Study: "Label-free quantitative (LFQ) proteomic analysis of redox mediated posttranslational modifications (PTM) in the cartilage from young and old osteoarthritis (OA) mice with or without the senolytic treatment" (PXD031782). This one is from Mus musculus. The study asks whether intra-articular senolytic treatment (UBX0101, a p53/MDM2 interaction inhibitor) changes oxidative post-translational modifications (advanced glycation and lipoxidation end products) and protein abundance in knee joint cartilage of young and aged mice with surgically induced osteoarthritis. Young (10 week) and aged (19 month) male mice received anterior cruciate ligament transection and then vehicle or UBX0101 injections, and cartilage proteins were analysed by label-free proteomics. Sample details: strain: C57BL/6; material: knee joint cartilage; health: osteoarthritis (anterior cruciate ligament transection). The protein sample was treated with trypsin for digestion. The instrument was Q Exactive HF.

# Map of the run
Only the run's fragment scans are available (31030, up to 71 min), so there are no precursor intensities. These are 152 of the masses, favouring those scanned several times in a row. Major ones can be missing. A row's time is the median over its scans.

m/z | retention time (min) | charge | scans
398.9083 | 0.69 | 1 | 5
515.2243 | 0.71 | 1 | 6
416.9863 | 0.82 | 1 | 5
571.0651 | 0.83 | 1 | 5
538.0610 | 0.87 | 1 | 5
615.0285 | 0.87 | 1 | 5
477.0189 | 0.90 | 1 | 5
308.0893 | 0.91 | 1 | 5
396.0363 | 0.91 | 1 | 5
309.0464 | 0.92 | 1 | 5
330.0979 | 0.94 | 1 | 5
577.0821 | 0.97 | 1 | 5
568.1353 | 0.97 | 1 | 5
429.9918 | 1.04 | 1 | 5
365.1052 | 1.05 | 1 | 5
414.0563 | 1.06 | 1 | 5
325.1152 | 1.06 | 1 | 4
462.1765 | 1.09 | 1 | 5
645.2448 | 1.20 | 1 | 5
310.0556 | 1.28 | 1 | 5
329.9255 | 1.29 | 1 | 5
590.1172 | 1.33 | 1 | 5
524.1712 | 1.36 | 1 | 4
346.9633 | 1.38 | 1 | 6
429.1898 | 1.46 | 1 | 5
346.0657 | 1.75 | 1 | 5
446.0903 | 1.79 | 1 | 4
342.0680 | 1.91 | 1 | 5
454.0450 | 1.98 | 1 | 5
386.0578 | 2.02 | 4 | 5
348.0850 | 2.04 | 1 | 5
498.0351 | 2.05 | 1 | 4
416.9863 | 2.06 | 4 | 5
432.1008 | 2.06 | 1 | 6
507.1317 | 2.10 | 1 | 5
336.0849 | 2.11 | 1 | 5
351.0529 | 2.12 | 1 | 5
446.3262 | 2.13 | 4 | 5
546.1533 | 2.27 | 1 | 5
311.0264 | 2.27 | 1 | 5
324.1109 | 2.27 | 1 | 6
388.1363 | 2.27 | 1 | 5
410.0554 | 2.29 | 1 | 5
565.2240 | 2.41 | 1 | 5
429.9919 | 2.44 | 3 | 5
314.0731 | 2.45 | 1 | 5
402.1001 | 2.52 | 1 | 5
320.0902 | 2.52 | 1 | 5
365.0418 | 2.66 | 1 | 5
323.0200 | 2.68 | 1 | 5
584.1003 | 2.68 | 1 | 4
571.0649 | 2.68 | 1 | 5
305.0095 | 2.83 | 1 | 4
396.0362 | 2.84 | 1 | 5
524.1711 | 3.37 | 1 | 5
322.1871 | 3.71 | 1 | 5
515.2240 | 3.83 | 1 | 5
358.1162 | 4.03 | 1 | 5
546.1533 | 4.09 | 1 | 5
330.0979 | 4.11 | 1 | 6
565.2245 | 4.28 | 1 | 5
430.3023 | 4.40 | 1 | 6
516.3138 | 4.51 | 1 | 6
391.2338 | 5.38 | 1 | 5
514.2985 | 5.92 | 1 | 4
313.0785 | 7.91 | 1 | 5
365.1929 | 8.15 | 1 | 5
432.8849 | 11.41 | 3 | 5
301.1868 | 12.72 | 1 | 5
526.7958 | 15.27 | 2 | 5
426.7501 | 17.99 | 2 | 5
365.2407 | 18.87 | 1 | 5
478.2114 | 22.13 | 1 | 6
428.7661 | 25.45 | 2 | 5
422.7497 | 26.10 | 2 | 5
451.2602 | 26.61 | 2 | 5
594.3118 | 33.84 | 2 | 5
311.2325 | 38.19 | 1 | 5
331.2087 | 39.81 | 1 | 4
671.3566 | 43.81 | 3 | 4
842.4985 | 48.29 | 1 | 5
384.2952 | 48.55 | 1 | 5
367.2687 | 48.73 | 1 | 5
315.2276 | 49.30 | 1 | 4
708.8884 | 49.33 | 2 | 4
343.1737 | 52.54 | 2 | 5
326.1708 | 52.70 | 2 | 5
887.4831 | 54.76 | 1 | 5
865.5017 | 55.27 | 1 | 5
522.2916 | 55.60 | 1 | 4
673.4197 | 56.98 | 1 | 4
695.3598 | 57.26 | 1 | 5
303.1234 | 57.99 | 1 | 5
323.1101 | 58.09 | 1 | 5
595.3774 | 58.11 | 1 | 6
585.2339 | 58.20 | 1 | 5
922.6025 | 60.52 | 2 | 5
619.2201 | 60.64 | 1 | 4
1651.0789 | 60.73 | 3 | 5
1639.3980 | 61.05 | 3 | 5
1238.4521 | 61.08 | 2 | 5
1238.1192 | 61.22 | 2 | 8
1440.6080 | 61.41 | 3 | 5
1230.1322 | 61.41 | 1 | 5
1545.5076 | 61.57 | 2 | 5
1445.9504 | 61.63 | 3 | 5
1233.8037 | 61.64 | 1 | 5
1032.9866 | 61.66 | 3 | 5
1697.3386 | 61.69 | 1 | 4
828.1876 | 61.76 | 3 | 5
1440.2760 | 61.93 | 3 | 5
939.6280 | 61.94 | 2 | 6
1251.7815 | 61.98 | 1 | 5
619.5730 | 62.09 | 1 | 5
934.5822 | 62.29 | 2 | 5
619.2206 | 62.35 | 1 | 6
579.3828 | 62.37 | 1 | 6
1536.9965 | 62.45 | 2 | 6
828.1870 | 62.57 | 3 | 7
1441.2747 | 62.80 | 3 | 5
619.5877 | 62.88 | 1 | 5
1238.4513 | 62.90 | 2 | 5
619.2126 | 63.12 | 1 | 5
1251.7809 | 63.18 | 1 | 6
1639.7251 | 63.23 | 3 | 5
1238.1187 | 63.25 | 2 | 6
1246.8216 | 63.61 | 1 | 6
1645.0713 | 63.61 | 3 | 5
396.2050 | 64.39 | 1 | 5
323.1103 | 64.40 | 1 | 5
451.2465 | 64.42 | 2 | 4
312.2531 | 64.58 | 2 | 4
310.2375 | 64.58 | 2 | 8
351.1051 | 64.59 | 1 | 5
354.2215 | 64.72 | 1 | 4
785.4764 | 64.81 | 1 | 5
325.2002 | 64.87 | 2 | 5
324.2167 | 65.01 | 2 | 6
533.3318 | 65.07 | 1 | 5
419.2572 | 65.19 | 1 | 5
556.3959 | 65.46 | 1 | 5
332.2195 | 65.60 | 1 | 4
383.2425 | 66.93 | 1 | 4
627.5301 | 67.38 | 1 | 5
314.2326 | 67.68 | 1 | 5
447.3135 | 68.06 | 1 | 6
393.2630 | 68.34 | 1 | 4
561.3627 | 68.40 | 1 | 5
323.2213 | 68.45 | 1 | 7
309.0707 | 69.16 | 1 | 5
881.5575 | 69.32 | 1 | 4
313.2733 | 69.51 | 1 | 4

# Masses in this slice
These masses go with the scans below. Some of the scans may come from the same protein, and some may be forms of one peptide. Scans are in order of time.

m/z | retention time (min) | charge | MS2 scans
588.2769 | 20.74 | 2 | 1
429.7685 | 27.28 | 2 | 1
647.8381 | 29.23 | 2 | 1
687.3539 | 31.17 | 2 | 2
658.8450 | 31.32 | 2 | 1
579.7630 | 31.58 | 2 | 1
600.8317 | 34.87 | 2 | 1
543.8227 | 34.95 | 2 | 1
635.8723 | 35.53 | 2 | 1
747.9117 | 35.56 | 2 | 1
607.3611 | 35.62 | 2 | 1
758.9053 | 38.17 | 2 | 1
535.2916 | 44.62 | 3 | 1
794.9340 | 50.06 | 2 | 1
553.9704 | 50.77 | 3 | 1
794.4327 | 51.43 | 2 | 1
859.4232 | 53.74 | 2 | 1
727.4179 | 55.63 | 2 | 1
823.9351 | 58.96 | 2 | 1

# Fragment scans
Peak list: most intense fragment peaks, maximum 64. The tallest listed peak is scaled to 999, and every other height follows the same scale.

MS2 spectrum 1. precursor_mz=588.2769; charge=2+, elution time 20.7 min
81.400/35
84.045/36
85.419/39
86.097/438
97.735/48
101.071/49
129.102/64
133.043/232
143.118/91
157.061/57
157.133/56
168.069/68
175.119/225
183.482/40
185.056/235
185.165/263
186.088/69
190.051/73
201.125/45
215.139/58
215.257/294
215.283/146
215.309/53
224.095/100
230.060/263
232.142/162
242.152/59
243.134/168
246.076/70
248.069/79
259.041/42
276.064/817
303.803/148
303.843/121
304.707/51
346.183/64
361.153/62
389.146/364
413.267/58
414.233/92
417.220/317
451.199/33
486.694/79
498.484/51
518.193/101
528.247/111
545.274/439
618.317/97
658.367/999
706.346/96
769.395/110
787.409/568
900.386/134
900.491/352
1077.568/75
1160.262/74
Peak labels:
* 175.12 = y1
* 232.14 = y2
* 346.18 = y3
* 417.22 = y4
* 545.27 = y5
* 658.37 = y6
* 787.41 = y7
* 900.49 = y8
* 276.06 = b2
* 389.15 = b3
* 518.19 = b4
* 528.25 = y5-NH3
* 769.40 = y7-H2O
* 133.04 = a1
* 248.07 = a2
* 361.15 = a3
* 186.09 = int. AN
* 215.14 = int. LE-CO
* 242.15 = int. IQ
* 243.13 = int. LE
* 84.05 = immonium E-H2O
* 86.10 = immonium L/I
* 101.07 = immonium Q
Putative IDs:
1. C[Carbamidomethyl]DLEIQANGR (confident)
Protein: Protein-glutamine gamma-glutamyltransferase 2 (Tgm2, P21981)

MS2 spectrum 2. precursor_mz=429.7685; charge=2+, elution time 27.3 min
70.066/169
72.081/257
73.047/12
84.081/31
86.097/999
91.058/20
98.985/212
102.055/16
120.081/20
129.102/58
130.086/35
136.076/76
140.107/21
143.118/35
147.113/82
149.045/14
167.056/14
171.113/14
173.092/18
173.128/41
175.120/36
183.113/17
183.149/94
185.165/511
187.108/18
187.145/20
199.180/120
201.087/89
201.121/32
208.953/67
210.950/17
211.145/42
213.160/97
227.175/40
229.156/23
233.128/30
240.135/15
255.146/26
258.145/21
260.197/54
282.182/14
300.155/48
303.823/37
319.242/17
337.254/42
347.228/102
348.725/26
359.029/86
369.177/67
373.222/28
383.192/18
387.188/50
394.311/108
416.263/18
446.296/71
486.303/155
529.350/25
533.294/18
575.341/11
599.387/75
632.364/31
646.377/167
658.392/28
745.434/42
Peak labels:
* 147.11 = y1
* 260.20 = y2
* 347.23 = y3
* 446.30 = y4
* 575.34 = y5
* 646.38 = y6
* 373.22 = y7++
* 213.16 = b2
* 129.10 = y1-H2O
* 130.09 = y1-NH3
* 185.17 = a2
* 143.12 = int. VA-CO
* 171.11 = int. VA
* 173.09 = int. AE-CO
* 173.13 = int. SL-CO
* 183.11 = int. SL-H2O
* 187.11 = int. VS
* 201.09 = int. AE
* 201.12 = int. SL
* 300.16 = int. VAE
* 387.19 = int. AEVS
* 72.08 = immonium V
* 84.08 = immonium K-NH3
* 86.10 = immonium L/I
* 102.06 = immonium E
Putative IDs:
1. LVAEVSLK (confident)
Protein: Protein-glutamine gamma-glutamyltransferase 2 (Tgm2, P21981)

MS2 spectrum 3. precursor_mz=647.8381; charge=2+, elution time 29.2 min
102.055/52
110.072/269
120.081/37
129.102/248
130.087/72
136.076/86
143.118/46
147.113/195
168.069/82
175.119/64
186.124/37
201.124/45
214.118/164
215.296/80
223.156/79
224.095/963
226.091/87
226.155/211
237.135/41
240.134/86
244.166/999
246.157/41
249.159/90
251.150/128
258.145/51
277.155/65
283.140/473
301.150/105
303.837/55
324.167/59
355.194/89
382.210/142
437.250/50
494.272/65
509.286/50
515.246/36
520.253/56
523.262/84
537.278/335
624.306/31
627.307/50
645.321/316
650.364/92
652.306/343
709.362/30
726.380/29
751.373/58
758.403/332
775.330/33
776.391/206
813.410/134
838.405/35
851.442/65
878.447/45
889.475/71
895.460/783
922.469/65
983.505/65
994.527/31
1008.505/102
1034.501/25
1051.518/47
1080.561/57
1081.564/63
Peak labels:
* 147.11 = y1
* 244.17 = y2
* 645.32 = y6
* 758.40 = y7
* 895.46 = y8
* 994.53 = y9
* 1081.56 = y10
* 214.12 = b2
* 301.15 = b3
* 537.28 = b5
* 650.36 = b6
* 851.44 = b8
* 922.47 = b9
* 1051.52 = b10
* 129.10 = y1-H2O
* 130.09 = y1-NH3
* 226.16 = y2-H2O
* 355.19 = y3-H2O
* 627.31 = y6-H2O
* 283.14 = b3-H2O
* 382.21 = b4-H2O
* 1034.50 = b10-NH3
* 186.12 = a2
* 509.29 = a5
* 201.12 = int. IS
* 223.16 = int. HI-CO
* 237.14 = int. VH
* 251.15 = int. HI
* 324.17 = int. SVH
* 437.25 = int. ISVH
* 102.06 = immonium E
* 110.07 = immonium H
Putative IDs:
1. [Carbamyl]-GISVHISNAEPK (fairly confident)
Protein: TAR DNA-binding protein 43 (Tardbp, Q921F2)

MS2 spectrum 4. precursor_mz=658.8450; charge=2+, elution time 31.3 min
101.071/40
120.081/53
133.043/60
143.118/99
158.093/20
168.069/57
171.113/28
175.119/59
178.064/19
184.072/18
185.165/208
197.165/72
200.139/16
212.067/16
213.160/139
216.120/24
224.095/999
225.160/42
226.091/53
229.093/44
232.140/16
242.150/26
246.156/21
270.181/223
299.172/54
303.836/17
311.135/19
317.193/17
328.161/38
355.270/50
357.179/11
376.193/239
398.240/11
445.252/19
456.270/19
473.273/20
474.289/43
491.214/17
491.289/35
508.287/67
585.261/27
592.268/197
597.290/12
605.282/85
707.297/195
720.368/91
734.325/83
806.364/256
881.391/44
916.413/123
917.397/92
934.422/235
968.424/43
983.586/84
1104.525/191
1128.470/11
Peak labels:
* 175.12 = y1
* 232.14 = y2
* 376.19 = y4
* 592.27 = y6
* 707.30 = y7
* 806.36 = y8
* 934.42 = y9
* 1104.53 = y11
* 213.16 = b2
* 270.18 = b3
* 158.09 = y1-NH3
* 916.41 = y9-H2O
* 917.40 = y9-NH3
* 185.17 = a2
* 143.12 = int. LG-CO
* 171.11 = int. LG
* 242.15 = int. IQ
* 299.17 = int. GIQ
* 398.24 = int. GIQV
* 101.07 = immonium Q
Putative IDs:
1. VLGIQVDTDGSGR (confident)
Protein: DNA replication licensing factor MCM5 (Mcm5, P49718)

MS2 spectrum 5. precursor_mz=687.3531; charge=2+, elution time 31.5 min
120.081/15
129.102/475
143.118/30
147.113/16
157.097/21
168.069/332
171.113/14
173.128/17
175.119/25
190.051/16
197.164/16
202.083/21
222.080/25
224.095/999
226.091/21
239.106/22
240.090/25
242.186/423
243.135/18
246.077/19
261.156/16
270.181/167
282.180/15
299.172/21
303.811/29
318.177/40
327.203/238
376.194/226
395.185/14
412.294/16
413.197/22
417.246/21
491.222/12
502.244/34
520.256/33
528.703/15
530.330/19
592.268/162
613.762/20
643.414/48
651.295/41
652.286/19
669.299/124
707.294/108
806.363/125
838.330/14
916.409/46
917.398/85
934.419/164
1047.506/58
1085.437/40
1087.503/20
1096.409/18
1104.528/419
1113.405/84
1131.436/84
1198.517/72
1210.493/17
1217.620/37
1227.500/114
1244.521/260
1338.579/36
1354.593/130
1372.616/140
Against scan 4, the neutral mass is about 57.02 Da heavier. The peaks in common include scan 4's y1, y4, y6, y7, y8, y9 and y11. Moved by the same mass: that scan's b2 to 270.18, b3 to 327.20.
Peak labels:
* 175.12 = y1
* 376.19 = y4
* 491.22 = y5
* 592.27 = y6
* 707.29 = y7
* 806.36 = y8
* 934.42 = y9
* 1047.51 = y10
* 1104.53 = y11
* 1217.62 = y12
* 157.10 = b1
* 270.18 = b2
* 327.20 = b3
* 916.41 = y9-H2O
* 917.40 = y9-NH3
* 1087.50 = y11-NH3
* 129.10 = a1
* 242.19 = a2
* 143.12 = int. LG-CO
* 171.11 = int. LG
* 202.08 = int. GSG
* 299.17 = int. GIQ
Putative IDs:
1. [Carbamidomethyl]-VLGIQVDTDGSGR (leaning)
Protein: DNA replication licensing factor MCM5 (Mcm5, P49718), if the peptide is right

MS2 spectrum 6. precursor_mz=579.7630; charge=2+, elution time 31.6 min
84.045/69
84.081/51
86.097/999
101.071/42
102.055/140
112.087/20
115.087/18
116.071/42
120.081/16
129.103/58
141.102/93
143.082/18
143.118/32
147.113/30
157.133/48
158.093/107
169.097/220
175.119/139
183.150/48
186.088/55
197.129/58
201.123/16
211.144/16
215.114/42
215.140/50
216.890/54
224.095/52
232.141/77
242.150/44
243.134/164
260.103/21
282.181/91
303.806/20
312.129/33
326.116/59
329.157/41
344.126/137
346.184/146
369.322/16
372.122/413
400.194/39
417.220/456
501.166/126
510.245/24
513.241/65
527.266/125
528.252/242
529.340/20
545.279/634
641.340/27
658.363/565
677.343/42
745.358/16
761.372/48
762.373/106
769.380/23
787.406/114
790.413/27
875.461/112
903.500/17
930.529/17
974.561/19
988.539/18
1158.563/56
Relative to scan 1, this peptide measures about 17.03 Da lighter. The peaks in common include that scan's y1, y2, y3, y4, y5, y6 and y7. Moved by the same mass: scan 1's b3 to 372.12, b4 to 501.17.
Peak labels:
* 175.12 = y1
* 232.14 = y2
* 346.18 = y3
* 417.22 = y4
* 545.28 = y5
* 658.36 = y6
* 787.41 = y7
* 372.12 = b3
* 501.17 = b4
* 158.09 = y1-NH3
* 215.11 = y2-NH3
* 329.16 = y3-NH3
* 400.19 = y4-NH3
* 528.25 = y5-NH3
* 641.34 = y6-NH3
* 344.13 = a3
* 186.09 = int. AN
* 215.14 = int. LE-CO
* 242.15 = int. IQ
* 243.13 = int. LE
* 84.05 = immonium E-H2O
* 86.10 = immonium L/I
* 101.07 = immonium Q
* 102.06 = immonium E
* 112.09 = immonium R-NH3
Putative IDs:
1. C[Pyro-carbamidomethyl]DLEIQANGR (leaning)
Protein: Protein-glutamine gamma-glutamyltransferase 2 (Tgm2, P21981), if the peptide is right

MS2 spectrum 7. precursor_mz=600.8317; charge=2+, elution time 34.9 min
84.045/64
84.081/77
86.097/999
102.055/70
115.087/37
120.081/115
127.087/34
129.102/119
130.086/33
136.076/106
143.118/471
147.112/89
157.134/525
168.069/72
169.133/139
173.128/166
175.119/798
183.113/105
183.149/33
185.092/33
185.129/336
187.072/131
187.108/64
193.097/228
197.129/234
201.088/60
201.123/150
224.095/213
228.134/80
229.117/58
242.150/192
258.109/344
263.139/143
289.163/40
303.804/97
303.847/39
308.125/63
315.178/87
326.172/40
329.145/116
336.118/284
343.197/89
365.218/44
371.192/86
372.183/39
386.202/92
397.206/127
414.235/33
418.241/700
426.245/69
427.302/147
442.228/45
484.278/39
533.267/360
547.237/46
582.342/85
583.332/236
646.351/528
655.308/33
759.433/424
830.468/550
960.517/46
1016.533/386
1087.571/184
Peak labels:
* 175.12 = y1
* 418.24 = y4
* 533.27 = y5
* 646.35 = y6
* 759.43 = y7
* 830.47 = y8
* 1016.53 = y10
* 1087.57 = y11
* 185.13 = b2
* 242.15 = b3
* 371.19 = b4
* 442.23 = b5
* 157.13 = a2
* 343.20 = a4
* 414.24 = a5
* 187.07 = int. GE
* 201.09 = int. EA
* 201.12 = int. LD-CO
* 229.12 = int. LD
* 258.11 = int. AGE
* 329.15 = int. AGEA
* 84.05 = immonium E-H2O
* 86.10 = immonium L/I
* 102.06 = immonium E
Putative IDs:
1. LAGEALLDSGVR (confident)
Protein: Ubiquitin-associated and SH3 domain-containing protein A (Ubash3a, Q3V3E1)

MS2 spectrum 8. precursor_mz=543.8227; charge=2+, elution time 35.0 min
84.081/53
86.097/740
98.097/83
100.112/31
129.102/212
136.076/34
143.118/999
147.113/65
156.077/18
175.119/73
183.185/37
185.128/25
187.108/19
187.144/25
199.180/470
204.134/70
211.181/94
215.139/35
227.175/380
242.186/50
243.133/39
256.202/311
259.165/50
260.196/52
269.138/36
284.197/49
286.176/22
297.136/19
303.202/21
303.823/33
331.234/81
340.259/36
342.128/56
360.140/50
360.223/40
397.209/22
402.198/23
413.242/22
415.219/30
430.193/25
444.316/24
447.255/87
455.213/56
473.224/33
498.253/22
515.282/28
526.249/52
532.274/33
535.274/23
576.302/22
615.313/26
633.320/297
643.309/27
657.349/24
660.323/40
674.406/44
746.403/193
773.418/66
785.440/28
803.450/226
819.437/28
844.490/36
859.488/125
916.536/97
Peak labels:
* 147.11 = y1
* 260.20 = y2
* 331.23 = y3
* 444.32 = y4
* 674.41 = y6
* 803.45 = y7
* 916.54 = y8
* 284.20 = b2
* 413.24 = b3
* 129.10 = y1-H2O
* 242.19 = y2-H2O
* 785.44 = y7-H2O
* 143.12 = a1
* 256.20 = a2
* 185.13 = int. LA
* 187.14 = int. TL-CO
* 215.14 = int. TL
* 243.13 = int. IE
* 286.18 = int. TLA
* 342.13 = int. EET-H2O
* 360.14 = int. EET
* 415.22 = int. ETLA
* 473.22 = int. IEET
* 84.08 = immonium K-NH3
* 86.10 = immonium L/I
Putative IDs:
1. [Carbamidomethyl]-IIEETLALK (leaning)
Protein: Actin-related protein 2/3 complex subunit 2 (Arpc2, Q9CVB6), if the peptide is right

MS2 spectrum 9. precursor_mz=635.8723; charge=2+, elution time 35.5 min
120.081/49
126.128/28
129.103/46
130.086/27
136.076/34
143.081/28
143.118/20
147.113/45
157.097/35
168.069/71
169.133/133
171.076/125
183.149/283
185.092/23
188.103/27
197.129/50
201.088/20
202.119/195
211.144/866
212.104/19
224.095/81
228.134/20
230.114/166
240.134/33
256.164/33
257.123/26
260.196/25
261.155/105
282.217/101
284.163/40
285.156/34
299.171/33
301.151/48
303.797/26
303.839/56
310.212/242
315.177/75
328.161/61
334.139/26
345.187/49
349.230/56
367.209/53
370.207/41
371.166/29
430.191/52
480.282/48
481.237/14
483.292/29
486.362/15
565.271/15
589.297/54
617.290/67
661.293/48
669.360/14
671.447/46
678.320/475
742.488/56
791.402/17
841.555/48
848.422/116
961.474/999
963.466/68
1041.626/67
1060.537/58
Peak labels:
* 147.11 = y1
* 260.20 = y2
* 486.36 = y4
* 671.45 = y6
* 742.49 = y7
* 841.56 = y8
* 1041.63 = y10
* 230.11 = b2
* 301.15 = b3
* 430.19 = b4
* 129.10 = y1-H2O
* 130.09 = y1-NH3
* 212.10 = b2-H2O
* 202.12 = a2
Putative IDs:
1. [Carbamidomethyl]-TAAEVAGQLIIK (tentative)
Protein: Transferrin receptor protein 1 (Tfrc, Q62351), if the peptide is right

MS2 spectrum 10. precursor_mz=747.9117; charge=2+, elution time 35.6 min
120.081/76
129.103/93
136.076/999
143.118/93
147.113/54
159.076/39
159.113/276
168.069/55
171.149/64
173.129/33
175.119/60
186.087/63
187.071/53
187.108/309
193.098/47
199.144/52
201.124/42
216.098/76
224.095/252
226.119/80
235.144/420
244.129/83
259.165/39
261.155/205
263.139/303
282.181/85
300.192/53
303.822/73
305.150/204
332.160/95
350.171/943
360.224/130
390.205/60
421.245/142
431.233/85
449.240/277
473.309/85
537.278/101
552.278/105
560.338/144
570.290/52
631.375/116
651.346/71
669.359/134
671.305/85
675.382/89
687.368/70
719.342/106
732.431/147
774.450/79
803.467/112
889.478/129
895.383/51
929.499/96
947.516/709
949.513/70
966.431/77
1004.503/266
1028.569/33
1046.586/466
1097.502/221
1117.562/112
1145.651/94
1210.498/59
Peak labels:
* 147.11 = y1
* 261.16 = y2
* 360.22 = y3
* 473.31 = y4
* 560.34 = y5
* 631.38 = y6
* 732.43 = y7
* 803.47 = y8
* 947.52 = y10
* 1046.59 = y11
* 1145.65 = y12
* 187.11 = b2
* 350.17 = b3
* 449.24 = b4
* 129.10 = y1-H2O
* 244.13 = y2-NH3
* 929.50 = y10-H2O
* 1028.57 = y11-H2O
* 332.16 = b3-H2O
* 431.23 = b4-H2O
* 1004.50 = b11-H2O
* 159.11 = a2
* 421.25 = a4
* 159.08 = int. SA
* 171.15 = int. VV-CO
* 173.13 = int. SL-CO
* 199.14 = int. VV
* 201.12 = int. SL
* 216.10 = int. GSA
* 235.14 = int. VY-CO
* 263.14 = int. VY
* 282.18 = int. SLV-H2O
* 300.19 = int. SLV
* 136.08 = immonium Y
Putative IDs:
1. SVYVVGSATASLVNK (confident)
Protein: Uroporphyrinogen-III synthase (Uros, P51163)

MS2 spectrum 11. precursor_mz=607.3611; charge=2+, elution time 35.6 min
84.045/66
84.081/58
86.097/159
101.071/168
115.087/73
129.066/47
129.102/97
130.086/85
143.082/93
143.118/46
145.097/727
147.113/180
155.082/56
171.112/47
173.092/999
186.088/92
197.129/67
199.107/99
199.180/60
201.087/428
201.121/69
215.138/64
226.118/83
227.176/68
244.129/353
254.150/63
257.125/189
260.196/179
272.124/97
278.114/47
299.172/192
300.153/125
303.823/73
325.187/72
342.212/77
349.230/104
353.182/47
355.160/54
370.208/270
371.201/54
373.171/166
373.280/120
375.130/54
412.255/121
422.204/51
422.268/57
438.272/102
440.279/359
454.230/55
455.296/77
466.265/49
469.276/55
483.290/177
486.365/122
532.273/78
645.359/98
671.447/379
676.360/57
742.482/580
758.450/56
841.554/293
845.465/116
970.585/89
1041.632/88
Peak labels:
* 147.11 = y1
* 260.20 = y2
* 373.28 = y3
* 486.37 = y4
* 671.45 = y6
* 742.48 = y7
* 841.55 = y8
* 970.59 = y9
* 1041.63 = y10
* 173.09 = b2
* 244.13 = b3
* 373.17 = b4
* 129.10 = y1-H2O
* 130.09 = y1-NH3
* 155.08 = b2-H2O
* 226.12 = b3-H2O
* 355.16 = b4-H2O
* 454.23 = b5-H2O
* 145.10 = a2
* 115.09 = int. AA-CO
* 129.07 = int. AG
* 143.08 = int. AA
* 143.12 = int. VA-CO
* 171.11 = int. VA
* 186.09 = int. GQ
* 199.18 = int. LI-CO
* 201.09 = int. AE
* 227.18 = int. LI
* 257.13 = int. AGQ
* 272.12 = int. AAE
* 299.17 = int. GQL
* 300.15 = int. AEV
* 370.21 = int. AGQL
* 412.26 = int. GQLI
* 84.05 = immonium E-H2O
* 84.08 = immonium K-NH3
* 86.10 = immonium L/I
* 101.07 = immonium Q
Putative IDs:
1. TAAEVAGQLIIK (confident)
Protein: Transferrin receptor protein 1 (Tfrc, Q62351)

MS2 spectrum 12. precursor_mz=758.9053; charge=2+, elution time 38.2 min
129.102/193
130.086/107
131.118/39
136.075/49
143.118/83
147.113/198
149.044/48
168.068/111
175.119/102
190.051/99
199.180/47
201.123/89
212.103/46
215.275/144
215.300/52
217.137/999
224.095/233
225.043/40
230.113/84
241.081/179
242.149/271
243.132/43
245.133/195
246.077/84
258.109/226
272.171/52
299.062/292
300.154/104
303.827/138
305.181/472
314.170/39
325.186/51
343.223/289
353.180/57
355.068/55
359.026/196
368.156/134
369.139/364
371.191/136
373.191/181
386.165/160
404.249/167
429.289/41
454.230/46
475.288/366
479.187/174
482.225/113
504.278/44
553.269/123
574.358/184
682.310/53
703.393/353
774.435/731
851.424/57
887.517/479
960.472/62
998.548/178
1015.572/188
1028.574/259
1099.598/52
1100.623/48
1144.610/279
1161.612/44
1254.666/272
Peak labels:
* 147.11 = y1
* 305.18 = y3
* 404.25 = y4
* 475.29 = y5
* 574.36 = y6
* 703.39 = y7
* 774.44 = y8
* 887.52 = y9
* 1015.57 = y10
* 1144.61 = y11
* 245.13 = b2
* 373.19 = b3
* 129.10 = y1-H2O
* 130.09 = y1-NH3
* 201.12 = y2-NH3
* 998.55 = y10-NH3
* 1254.67 = y12-H2O
* 217.14 = a2
* 230.11 = int. QE-CO
* 242.15 = int. IQ
* 258.11 = int. QE
* 300.15 = int. AEV
* 314.17 = int. LAE
* 353.18 = int. IQE-H2O
* 368.16 = int. QEQ-H2O
* 371.19 = int. IQE
* 386.17 = int. QEQ
Putative IDs:
1. MIQEQLAEVAVSAK (confident)
Protein: Collagen alpha-2(IX) chain (Col9a2, Q07643)

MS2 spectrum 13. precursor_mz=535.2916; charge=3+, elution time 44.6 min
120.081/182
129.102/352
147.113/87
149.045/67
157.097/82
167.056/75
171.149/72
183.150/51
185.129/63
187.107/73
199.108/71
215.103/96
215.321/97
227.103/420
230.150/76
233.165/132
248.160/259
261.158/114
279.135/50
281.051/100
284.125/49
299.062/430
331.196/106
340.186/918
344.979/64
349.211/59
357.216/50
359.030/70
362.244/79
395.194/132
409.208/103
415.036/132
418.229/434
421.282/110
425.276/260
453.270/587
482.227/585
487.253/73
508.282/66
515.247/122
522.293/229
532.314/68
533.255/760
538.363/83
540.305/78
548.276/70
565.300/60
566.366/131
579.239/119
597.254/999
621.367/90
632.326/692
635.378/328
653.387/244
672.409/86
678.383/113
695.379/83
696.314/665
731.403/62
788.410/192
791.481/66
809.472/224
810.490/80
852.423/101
Peak labels:
* 147.11 = y1
* 248.16 = y2
* 395.19 = y3
* 482.23 = y4
* 597.25 = y5
* 340.19 = b3
* 453.27 = b4
* 653.39 = b6
* 809.47 = b8
* 129.10 = y1-H2O
* 230.15 = y2-H2O
* 331.20 = y3-CH4SO
* 418.23 = y4-CH4SO
* 533.26 = y5-CH4SO
* 579.24 = y5-H2O
* 632.33 = y6-CH4SO
* 788.41 = y8-CH4SO
* 635.38 = b6-H2O
* 183.15 = a2
* 425.28 = a4
* 157.10 = int. VG
* 187.11 = int. SV
* 199.11 = int. PE-CO
* 215.10 = int. VD
* 227.10 = int. PE
* 540.31 = int. PELLS
Putative IDs:
1. IPELLSVGVVDSM[Oxidation]TK (confident)
Protein: Leukocyte elastase inhibitor A (Serpinb1a, Q9D154)

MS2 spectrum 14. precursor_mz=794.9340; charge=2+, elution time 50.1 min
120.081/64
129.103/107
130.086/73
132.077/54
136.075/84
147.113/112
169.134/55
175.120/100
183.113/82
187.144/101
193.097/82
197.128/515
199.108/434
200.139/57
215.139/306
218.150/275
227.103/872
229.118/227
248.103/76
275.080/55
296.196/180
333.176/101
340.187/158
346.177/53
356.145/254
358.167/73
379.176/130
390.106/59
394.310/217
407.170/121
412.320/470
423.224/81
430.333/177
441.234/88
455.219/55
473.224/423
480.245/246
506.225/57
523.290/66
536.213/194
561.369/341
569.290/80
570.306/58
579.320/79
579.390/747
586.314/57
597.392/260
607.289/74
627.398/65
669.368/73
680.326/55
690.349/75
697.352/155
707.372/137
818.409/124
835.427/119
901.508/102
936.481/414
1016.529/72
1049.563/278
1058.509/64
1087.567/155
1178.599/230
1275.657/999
Peak labels:
* 147.11 = y1
* 218.15 = y2
* 333.18 = y3
* 480.25 = y4
* 579.32 = y5
* 707.37 = y6
* 835.43 = y7
* 936.48 = y8
* 1049.56 = y9
* 1178.60 = y10
* 1275.66 = y11
* 215.14 = b2
* 129.10 = y1-H2O
* 130.09 = y1-NH3
* 200.14 = y2-H2O
* 690.35 = y6-NH3
* 818.41 = y7-NH3
* 197.13 = b2-H2O
* 296.20 = b3-H2O
* 187.14 = a2
* 340.19 = int. PEL
* 441.23 = int. PELT
* 569.29 = int. PELTQ
* 697.35 = int. PELTQQ
* 120.08 = immonium F
Putative IDs:
1. LTVPELTQQVFDAK (confident)
Protein: Tubulin beta-5 chain (Tubb5, P99024)

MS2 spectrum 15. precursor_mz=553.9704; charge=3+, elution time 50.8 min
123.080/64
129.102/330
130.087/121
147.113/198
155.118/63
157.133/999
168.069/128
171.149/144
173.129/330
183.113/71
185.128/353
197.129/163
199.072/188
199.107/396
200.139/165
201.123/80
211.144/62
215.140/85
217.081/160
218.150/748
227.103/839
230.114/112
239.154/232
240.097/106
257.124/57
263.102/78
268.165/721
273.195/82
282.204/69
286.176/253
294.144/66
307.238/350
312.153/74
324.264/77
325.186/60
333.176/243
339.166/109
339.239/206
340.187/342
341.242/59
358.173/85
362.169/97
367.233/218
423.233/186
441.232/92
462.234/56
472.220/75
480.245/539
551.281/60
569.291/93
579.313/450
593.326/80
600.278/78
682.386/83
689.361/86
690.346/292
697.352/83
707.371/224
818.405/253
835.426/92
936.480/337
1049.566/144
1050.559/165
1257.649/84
Compared with scan 14, this peptide measures about 71.04 Da heavier. The peaks in common include scan 14's y2, y3, y4, y5, y6, y7, y8 and y9. Moved by the same mass: scan 14's b2 to 286.18 (b3 here).
Peak labels:
* 147.11 = y1
* 218.15 = y2
* 333.18 = y3
* 480.25 = y4
* 579.31 = y5
* 707.37 = y6
* 835.43 = y7
* 936.48 = y8
* 1049.57 = y9
* 185.13 = b2
* 286.18 = b3
* 129.10 = y1-H2O
* 130.09 = y1-NH3
* 200.14 = y2-H2O
* 201.12 = y2-NH3
* 462.23 = y4-H2O
* 689.36 = y6-H2O
* 690.35 = y6-NH3
* 818.41 = y7-NH3
* 1257.65 = y11-H2O
* 268.17 = b3-H2O
* 367.23 = b4-H2O
* 593.33 = b6-H2O
* 157.13 = a2
* 197.13 = int. VP
* 199.11 = int. PE-CO
* 215.14 = int. LT
* 227.10 = int. PE
* 230.11 = int. TQ
* 257.12 = int. QQ
* 263.10 = int. FD
* 340.19 = int. PEL
* 358.17 = int. TQQ
* 362.17 = int. VFD
* 441.23 = int. PELT
* 569.29 = int. PELTQ
* 697.35 = int. PELTQQ
Putative IDs:
1. ALTVPELTQQVFDAK (confident)
Protein: Tubulin beta-5 chain (Tubb5, P99024)

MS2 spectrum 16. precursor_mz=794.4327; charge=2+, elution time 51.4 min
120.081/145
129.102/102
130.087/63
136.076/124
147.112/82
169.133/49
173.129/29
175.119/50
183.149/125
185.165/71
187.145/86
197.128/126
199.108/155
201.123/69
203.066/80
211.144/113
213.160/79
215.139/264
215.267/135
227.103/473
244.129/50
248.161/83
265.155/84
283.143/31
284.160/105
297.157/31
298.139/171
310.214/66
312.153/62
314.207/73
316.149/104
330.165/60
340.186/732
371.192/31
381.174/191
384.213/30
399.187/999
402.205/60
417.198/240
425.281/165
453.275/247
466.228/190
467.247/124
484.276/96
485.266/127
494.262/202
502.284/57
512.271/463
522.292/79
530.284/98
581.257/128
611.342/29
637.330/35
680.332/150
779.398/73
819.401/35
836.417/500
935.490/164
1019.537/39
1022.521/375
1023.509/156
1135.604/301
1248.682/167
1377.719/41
Against scan 13, the neutral mass is about 16.00 Da lighter. Shared peaks include scan 13's b3, b4, y1 and y2. Moved by the same mass: that scan's y4 to 466.23, y5 to 581.26.
Peak labels:
* 147.11 = y1
* 248.16 = y2
* 466.23 = y4
* 581.26 = y5
* 680.33 = y6
* 779.40 = y7
* 836.42 = y8
* 935.49 = y9
* 1022.52 = y10
* 1135.60 = y11
* 1248.68 = y12
* 1377.72 = y13
* 211.14 = b2
* 340.19 = b3
* 453.28 = b4
* 129.10 = y1-H2O
* 130.09 = y1-NH3
* 819.40 = y8-NH3
* 183.15 = a2
* 244.13 = int. SVG
* 314.21 = int. LLS
* 371.19 = int. GVVD
Putative IDs:
1. IPELLSVGVVDSMTK (confident)
Protein: Leukocyte elastase inhibitor A (Serpinb1a, Q9D154)

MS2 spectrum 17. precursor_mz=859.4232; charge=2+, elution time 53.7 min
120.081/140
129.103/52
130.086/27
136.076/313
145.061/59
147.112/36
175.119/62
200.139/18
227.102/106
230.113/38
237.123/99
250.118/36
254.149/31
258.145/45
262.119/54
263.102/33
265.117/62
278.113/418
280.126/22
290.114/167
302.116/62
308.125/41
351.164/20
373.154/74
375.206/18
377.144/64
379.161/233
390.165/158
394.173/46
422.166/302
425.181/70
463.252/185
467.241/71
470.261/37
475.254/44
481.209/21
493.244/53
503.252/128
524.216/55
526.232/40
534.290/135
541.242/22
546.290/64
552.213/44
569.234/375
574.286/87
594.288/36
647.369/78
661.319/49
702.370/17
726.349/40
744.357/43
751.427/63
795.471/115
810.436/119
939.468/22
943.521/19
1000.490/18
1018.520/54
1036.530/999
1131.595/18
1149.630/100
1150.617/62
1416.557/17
Peak labels:
* 147.11 = y1
* 463.25 = y4
* 534.29 = y5
* 647.37 = y6
* 810.44 = y7
* 939.47 = y8
* 1036.53 = y9
* 1149.63 = y10
* 145.06 = b1
* 308.13 = b2
* 422.17 = b3
* 569.23 = b4
* 129.10 = y1-H2O
* 130.09 = y1-NH3
* 258.15 = y2-NH3
* 1018.52 = y9-H2O
* 1131.60 = y10-H2O
* 290.11 = b2-H2O
* 552.21 = b4-NH3
* 280.13 = a2
* 394.17 = a3
* 541.24 = a4
* 227.10 = int. PE
* 230.11 = int. TQ
* 250.12 = int. YN-CO
* 262.12 = int. NF
* 278.11 = int. YN
* 375.21 = int. NFL
* 390.17 = int. PEY
* 425.18 = int. YNF
* 503.25 = int. LPEY
* 574.29 = int. PEYLA
* 661.32 = int. PEYLAS
* 120.08 = immonium F
* 136.08 = immonium Y
Putative IDs:
1. [Carbamyl]-TYNFLPEYLASTQK (fairly confident)
Protein: Leukocyte elastase inhibitor A (Serpinb1a, Q9D154)

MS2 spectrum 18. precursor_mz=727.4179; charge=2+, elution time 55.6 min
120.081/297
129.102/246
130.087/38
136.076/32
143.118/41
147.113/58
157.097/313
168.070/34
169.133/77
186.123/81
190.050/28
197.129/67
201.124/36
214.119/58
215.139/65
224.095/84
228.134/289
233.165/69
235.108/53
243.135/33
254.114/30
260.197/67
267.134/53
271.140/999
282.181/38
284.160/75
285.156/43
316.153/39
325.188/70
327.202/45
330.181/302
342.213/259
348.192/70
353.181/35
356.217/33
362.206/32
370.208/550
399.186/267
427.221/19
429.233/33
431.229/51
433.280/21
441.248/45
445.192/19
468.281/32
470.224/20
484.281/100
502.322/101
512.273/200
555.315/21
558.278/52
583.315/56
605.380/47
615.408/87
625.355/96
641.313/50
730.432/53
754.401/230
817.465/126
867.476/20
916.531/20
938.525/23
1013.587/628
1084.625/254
Peak labels:
* 147.11 = y1
* 260.20 = y2
* 502.32 = y4
* 615.41 = y5
* 730.43 = y6
* 817.47 = y7
* 916.53 = y8
* 1013.59 = y9
* 1084.63 = y10
* 157.10 = b1
* 271.14 = b2
* 370.21 = b3
* 441.25 = b4
* 130.09 = y1-NH3
* 254.11 = b2-NH3
* 353.18 = b3-NH3
* 129.10 = a1
* 342.21 = a3
* 169.13 = int. PV-CO
* 186.12 = int. NV-CO
* 197.13 = int. PV
* 214.12 = int. NV
* 215.14 = int. IE-CO
* 243.14 = int. IE
* 284.16 = int. PVS
* 285.16 = int. NVA
* 316.15 = int. SDI
* 356.22 = int. IIE
* 399.19 = int. PVSD
* 429.23 = int. SDII
* 512.27 = int. PVSDI
* 625.36 = int. PVSDII
Putative IDs:
1. [Carbamyl]-LNVAPVSDIIEIK (fairly confident)
Protein: Electron transfer flavoprotein subunit alpha, mitochondrial (Etfa, Q99LC5)

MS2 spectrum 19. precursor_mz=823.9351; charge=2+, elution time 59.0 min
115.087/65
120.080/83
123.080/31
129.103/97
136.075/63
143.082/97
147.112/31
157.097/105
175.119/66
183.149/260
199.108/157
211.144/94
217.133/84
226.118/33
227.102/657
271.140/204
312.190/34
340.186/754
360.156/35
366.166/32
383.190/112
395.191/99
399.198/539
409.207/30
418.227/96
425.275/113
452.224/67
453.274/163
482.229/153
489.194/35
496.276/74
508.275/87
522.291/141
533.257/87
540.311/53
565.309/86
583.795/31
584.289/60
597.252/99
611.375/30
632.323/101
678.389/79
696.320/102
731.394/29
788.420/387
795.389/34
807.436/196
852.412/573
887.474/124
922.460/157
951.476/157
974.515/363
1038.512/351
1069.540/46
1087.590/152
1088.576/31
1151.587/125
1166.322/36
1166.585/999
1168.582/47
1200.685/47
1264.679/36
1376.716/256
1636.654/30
Relative to scan 13, this peptide measures about 43.00 Da heavier. The peaks in common include scan 13's y1, y3, y4 and y5. Shifted by that mass: that scan's b3 to 383.19, b4 to 496.28.
Peak labels:
* 147.11 = y1
* 395.19 = y3
* 482.23 = y4
* 597.25 = y5
* 696.32 = y6
* 795.39 = y7
* 852.41 = y8
* 951.48 = y9
* 1038.51 = y10
* 1151.59 = y11
* 1264.68 = y12
* 157.10 = b1
* 383.19 = b3
* 496.28 = b4
* 418.23 = y4-CH4SO
* 533.26 = y5-CH4SO
* 632.32 = y6-CH4SO
* 731.39 = y7-CH4SO
* 974.52 = y10-CH4SO
* 1087.59 = y11-CH4SO
* 1200.69 = y12-CH4SO
* 678.39 = b6-H2O
* 129.10 = a1
* 340.19 = int. PEL
Putative IDs:
1. [Carbamyl]-IPELLSVGVVDSM[Oxidation]TK (leaning)
Protein: Leukocyte elastase inhibitor A (Serpinb1a, Q9D154), if the peptide is right

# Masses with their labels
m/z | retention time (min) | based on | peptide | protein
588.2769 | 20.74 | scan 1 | C[Carbamidomethyl]DLEIQANGR | Tgm2
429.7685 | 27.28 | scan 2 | LVAEVSLK | Tgm2
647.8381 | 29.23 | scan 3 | [Carbamyl]-GISVHISNAEPK | Tardbp
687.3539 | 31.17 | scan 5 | [Carbamidomethyl]-VLGIQVDTDGSGR (uncertain) | Mcm5, if the peptide is right
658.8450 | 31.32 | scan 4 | VLGIQVDTDGSGR | Mcm5
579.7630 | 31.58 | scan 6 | C[Pyro-carbamidomethyl]DLEIQANGR (uncertain) | Tgm2, if the peptide is right
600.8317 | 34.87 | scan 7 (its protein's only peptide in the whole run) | LAGEALLDSGVR | Ubash3a (rests on one peptide)
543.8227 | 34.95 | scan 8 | [Carbamidomethyl]-IIEETLALK (uncertain) | Arpc2, if the peptide is right
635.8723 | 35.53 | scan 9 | [Carbamidomethyl]-TAAEVAGQLIIK (only a guess) | Tfrc, if the peptide is right
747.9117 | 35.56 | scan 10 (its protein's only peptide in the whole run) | SVYVVGSATASLVNK | Uros (rests on one peptide)
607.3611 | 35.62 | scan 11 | TAAEVAGQLIIK | Tfrc
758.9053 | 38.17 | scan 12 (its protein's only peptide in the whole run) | MIQEQLAEVAVSAK | Col9a2 (rests on one peptide)
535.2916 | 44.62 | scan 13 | IPELLSVGVVDSM[Oxidation]TK | Serpinb1a
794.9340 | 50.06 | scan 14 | LTVPELTQQVFDAK | Tubb5
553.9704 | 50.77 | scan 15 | ALTVPELTQQVFDAK | Tubb5
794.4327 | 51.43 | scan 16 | IPELLSVGVVDSMTK | Serpinb1a
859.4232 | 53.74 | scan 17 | [Carbamyl]-TYNFLPEYLASTQK | Serpinb1a
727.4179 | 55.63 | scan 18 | [Carbamyl]-LNVAPVSDIIEIK | Etfa
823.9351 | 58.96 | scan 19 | [Carbamyl]-IPELLSVGVVDSM[Oxidation]TK (uncertain) | Serpinb1a, if the peptide is right

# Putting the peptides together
- Scans 1 and 2: 2 peptides of Protein-glutamine gamma-glutamyltransferase 2 (Tgm2, P21981). These scans cover residues 10-19 and 602-609 of its 686 residues. Scan 6 may belong here too.
- Scans 13, 16 and 17: 2 peptides of Leukocyte elastase inhibitor A (Serpinb1a, Q9D154). These scans cover residues 97-110 and 144-158 of its 379 residues. Scan 19 may belong here too.
- Scans 14 and 15: 2 peptides of Tubulin beta-5 chain (Tubb5, P99024). These scans cover residues 283-297 of its 444 residues.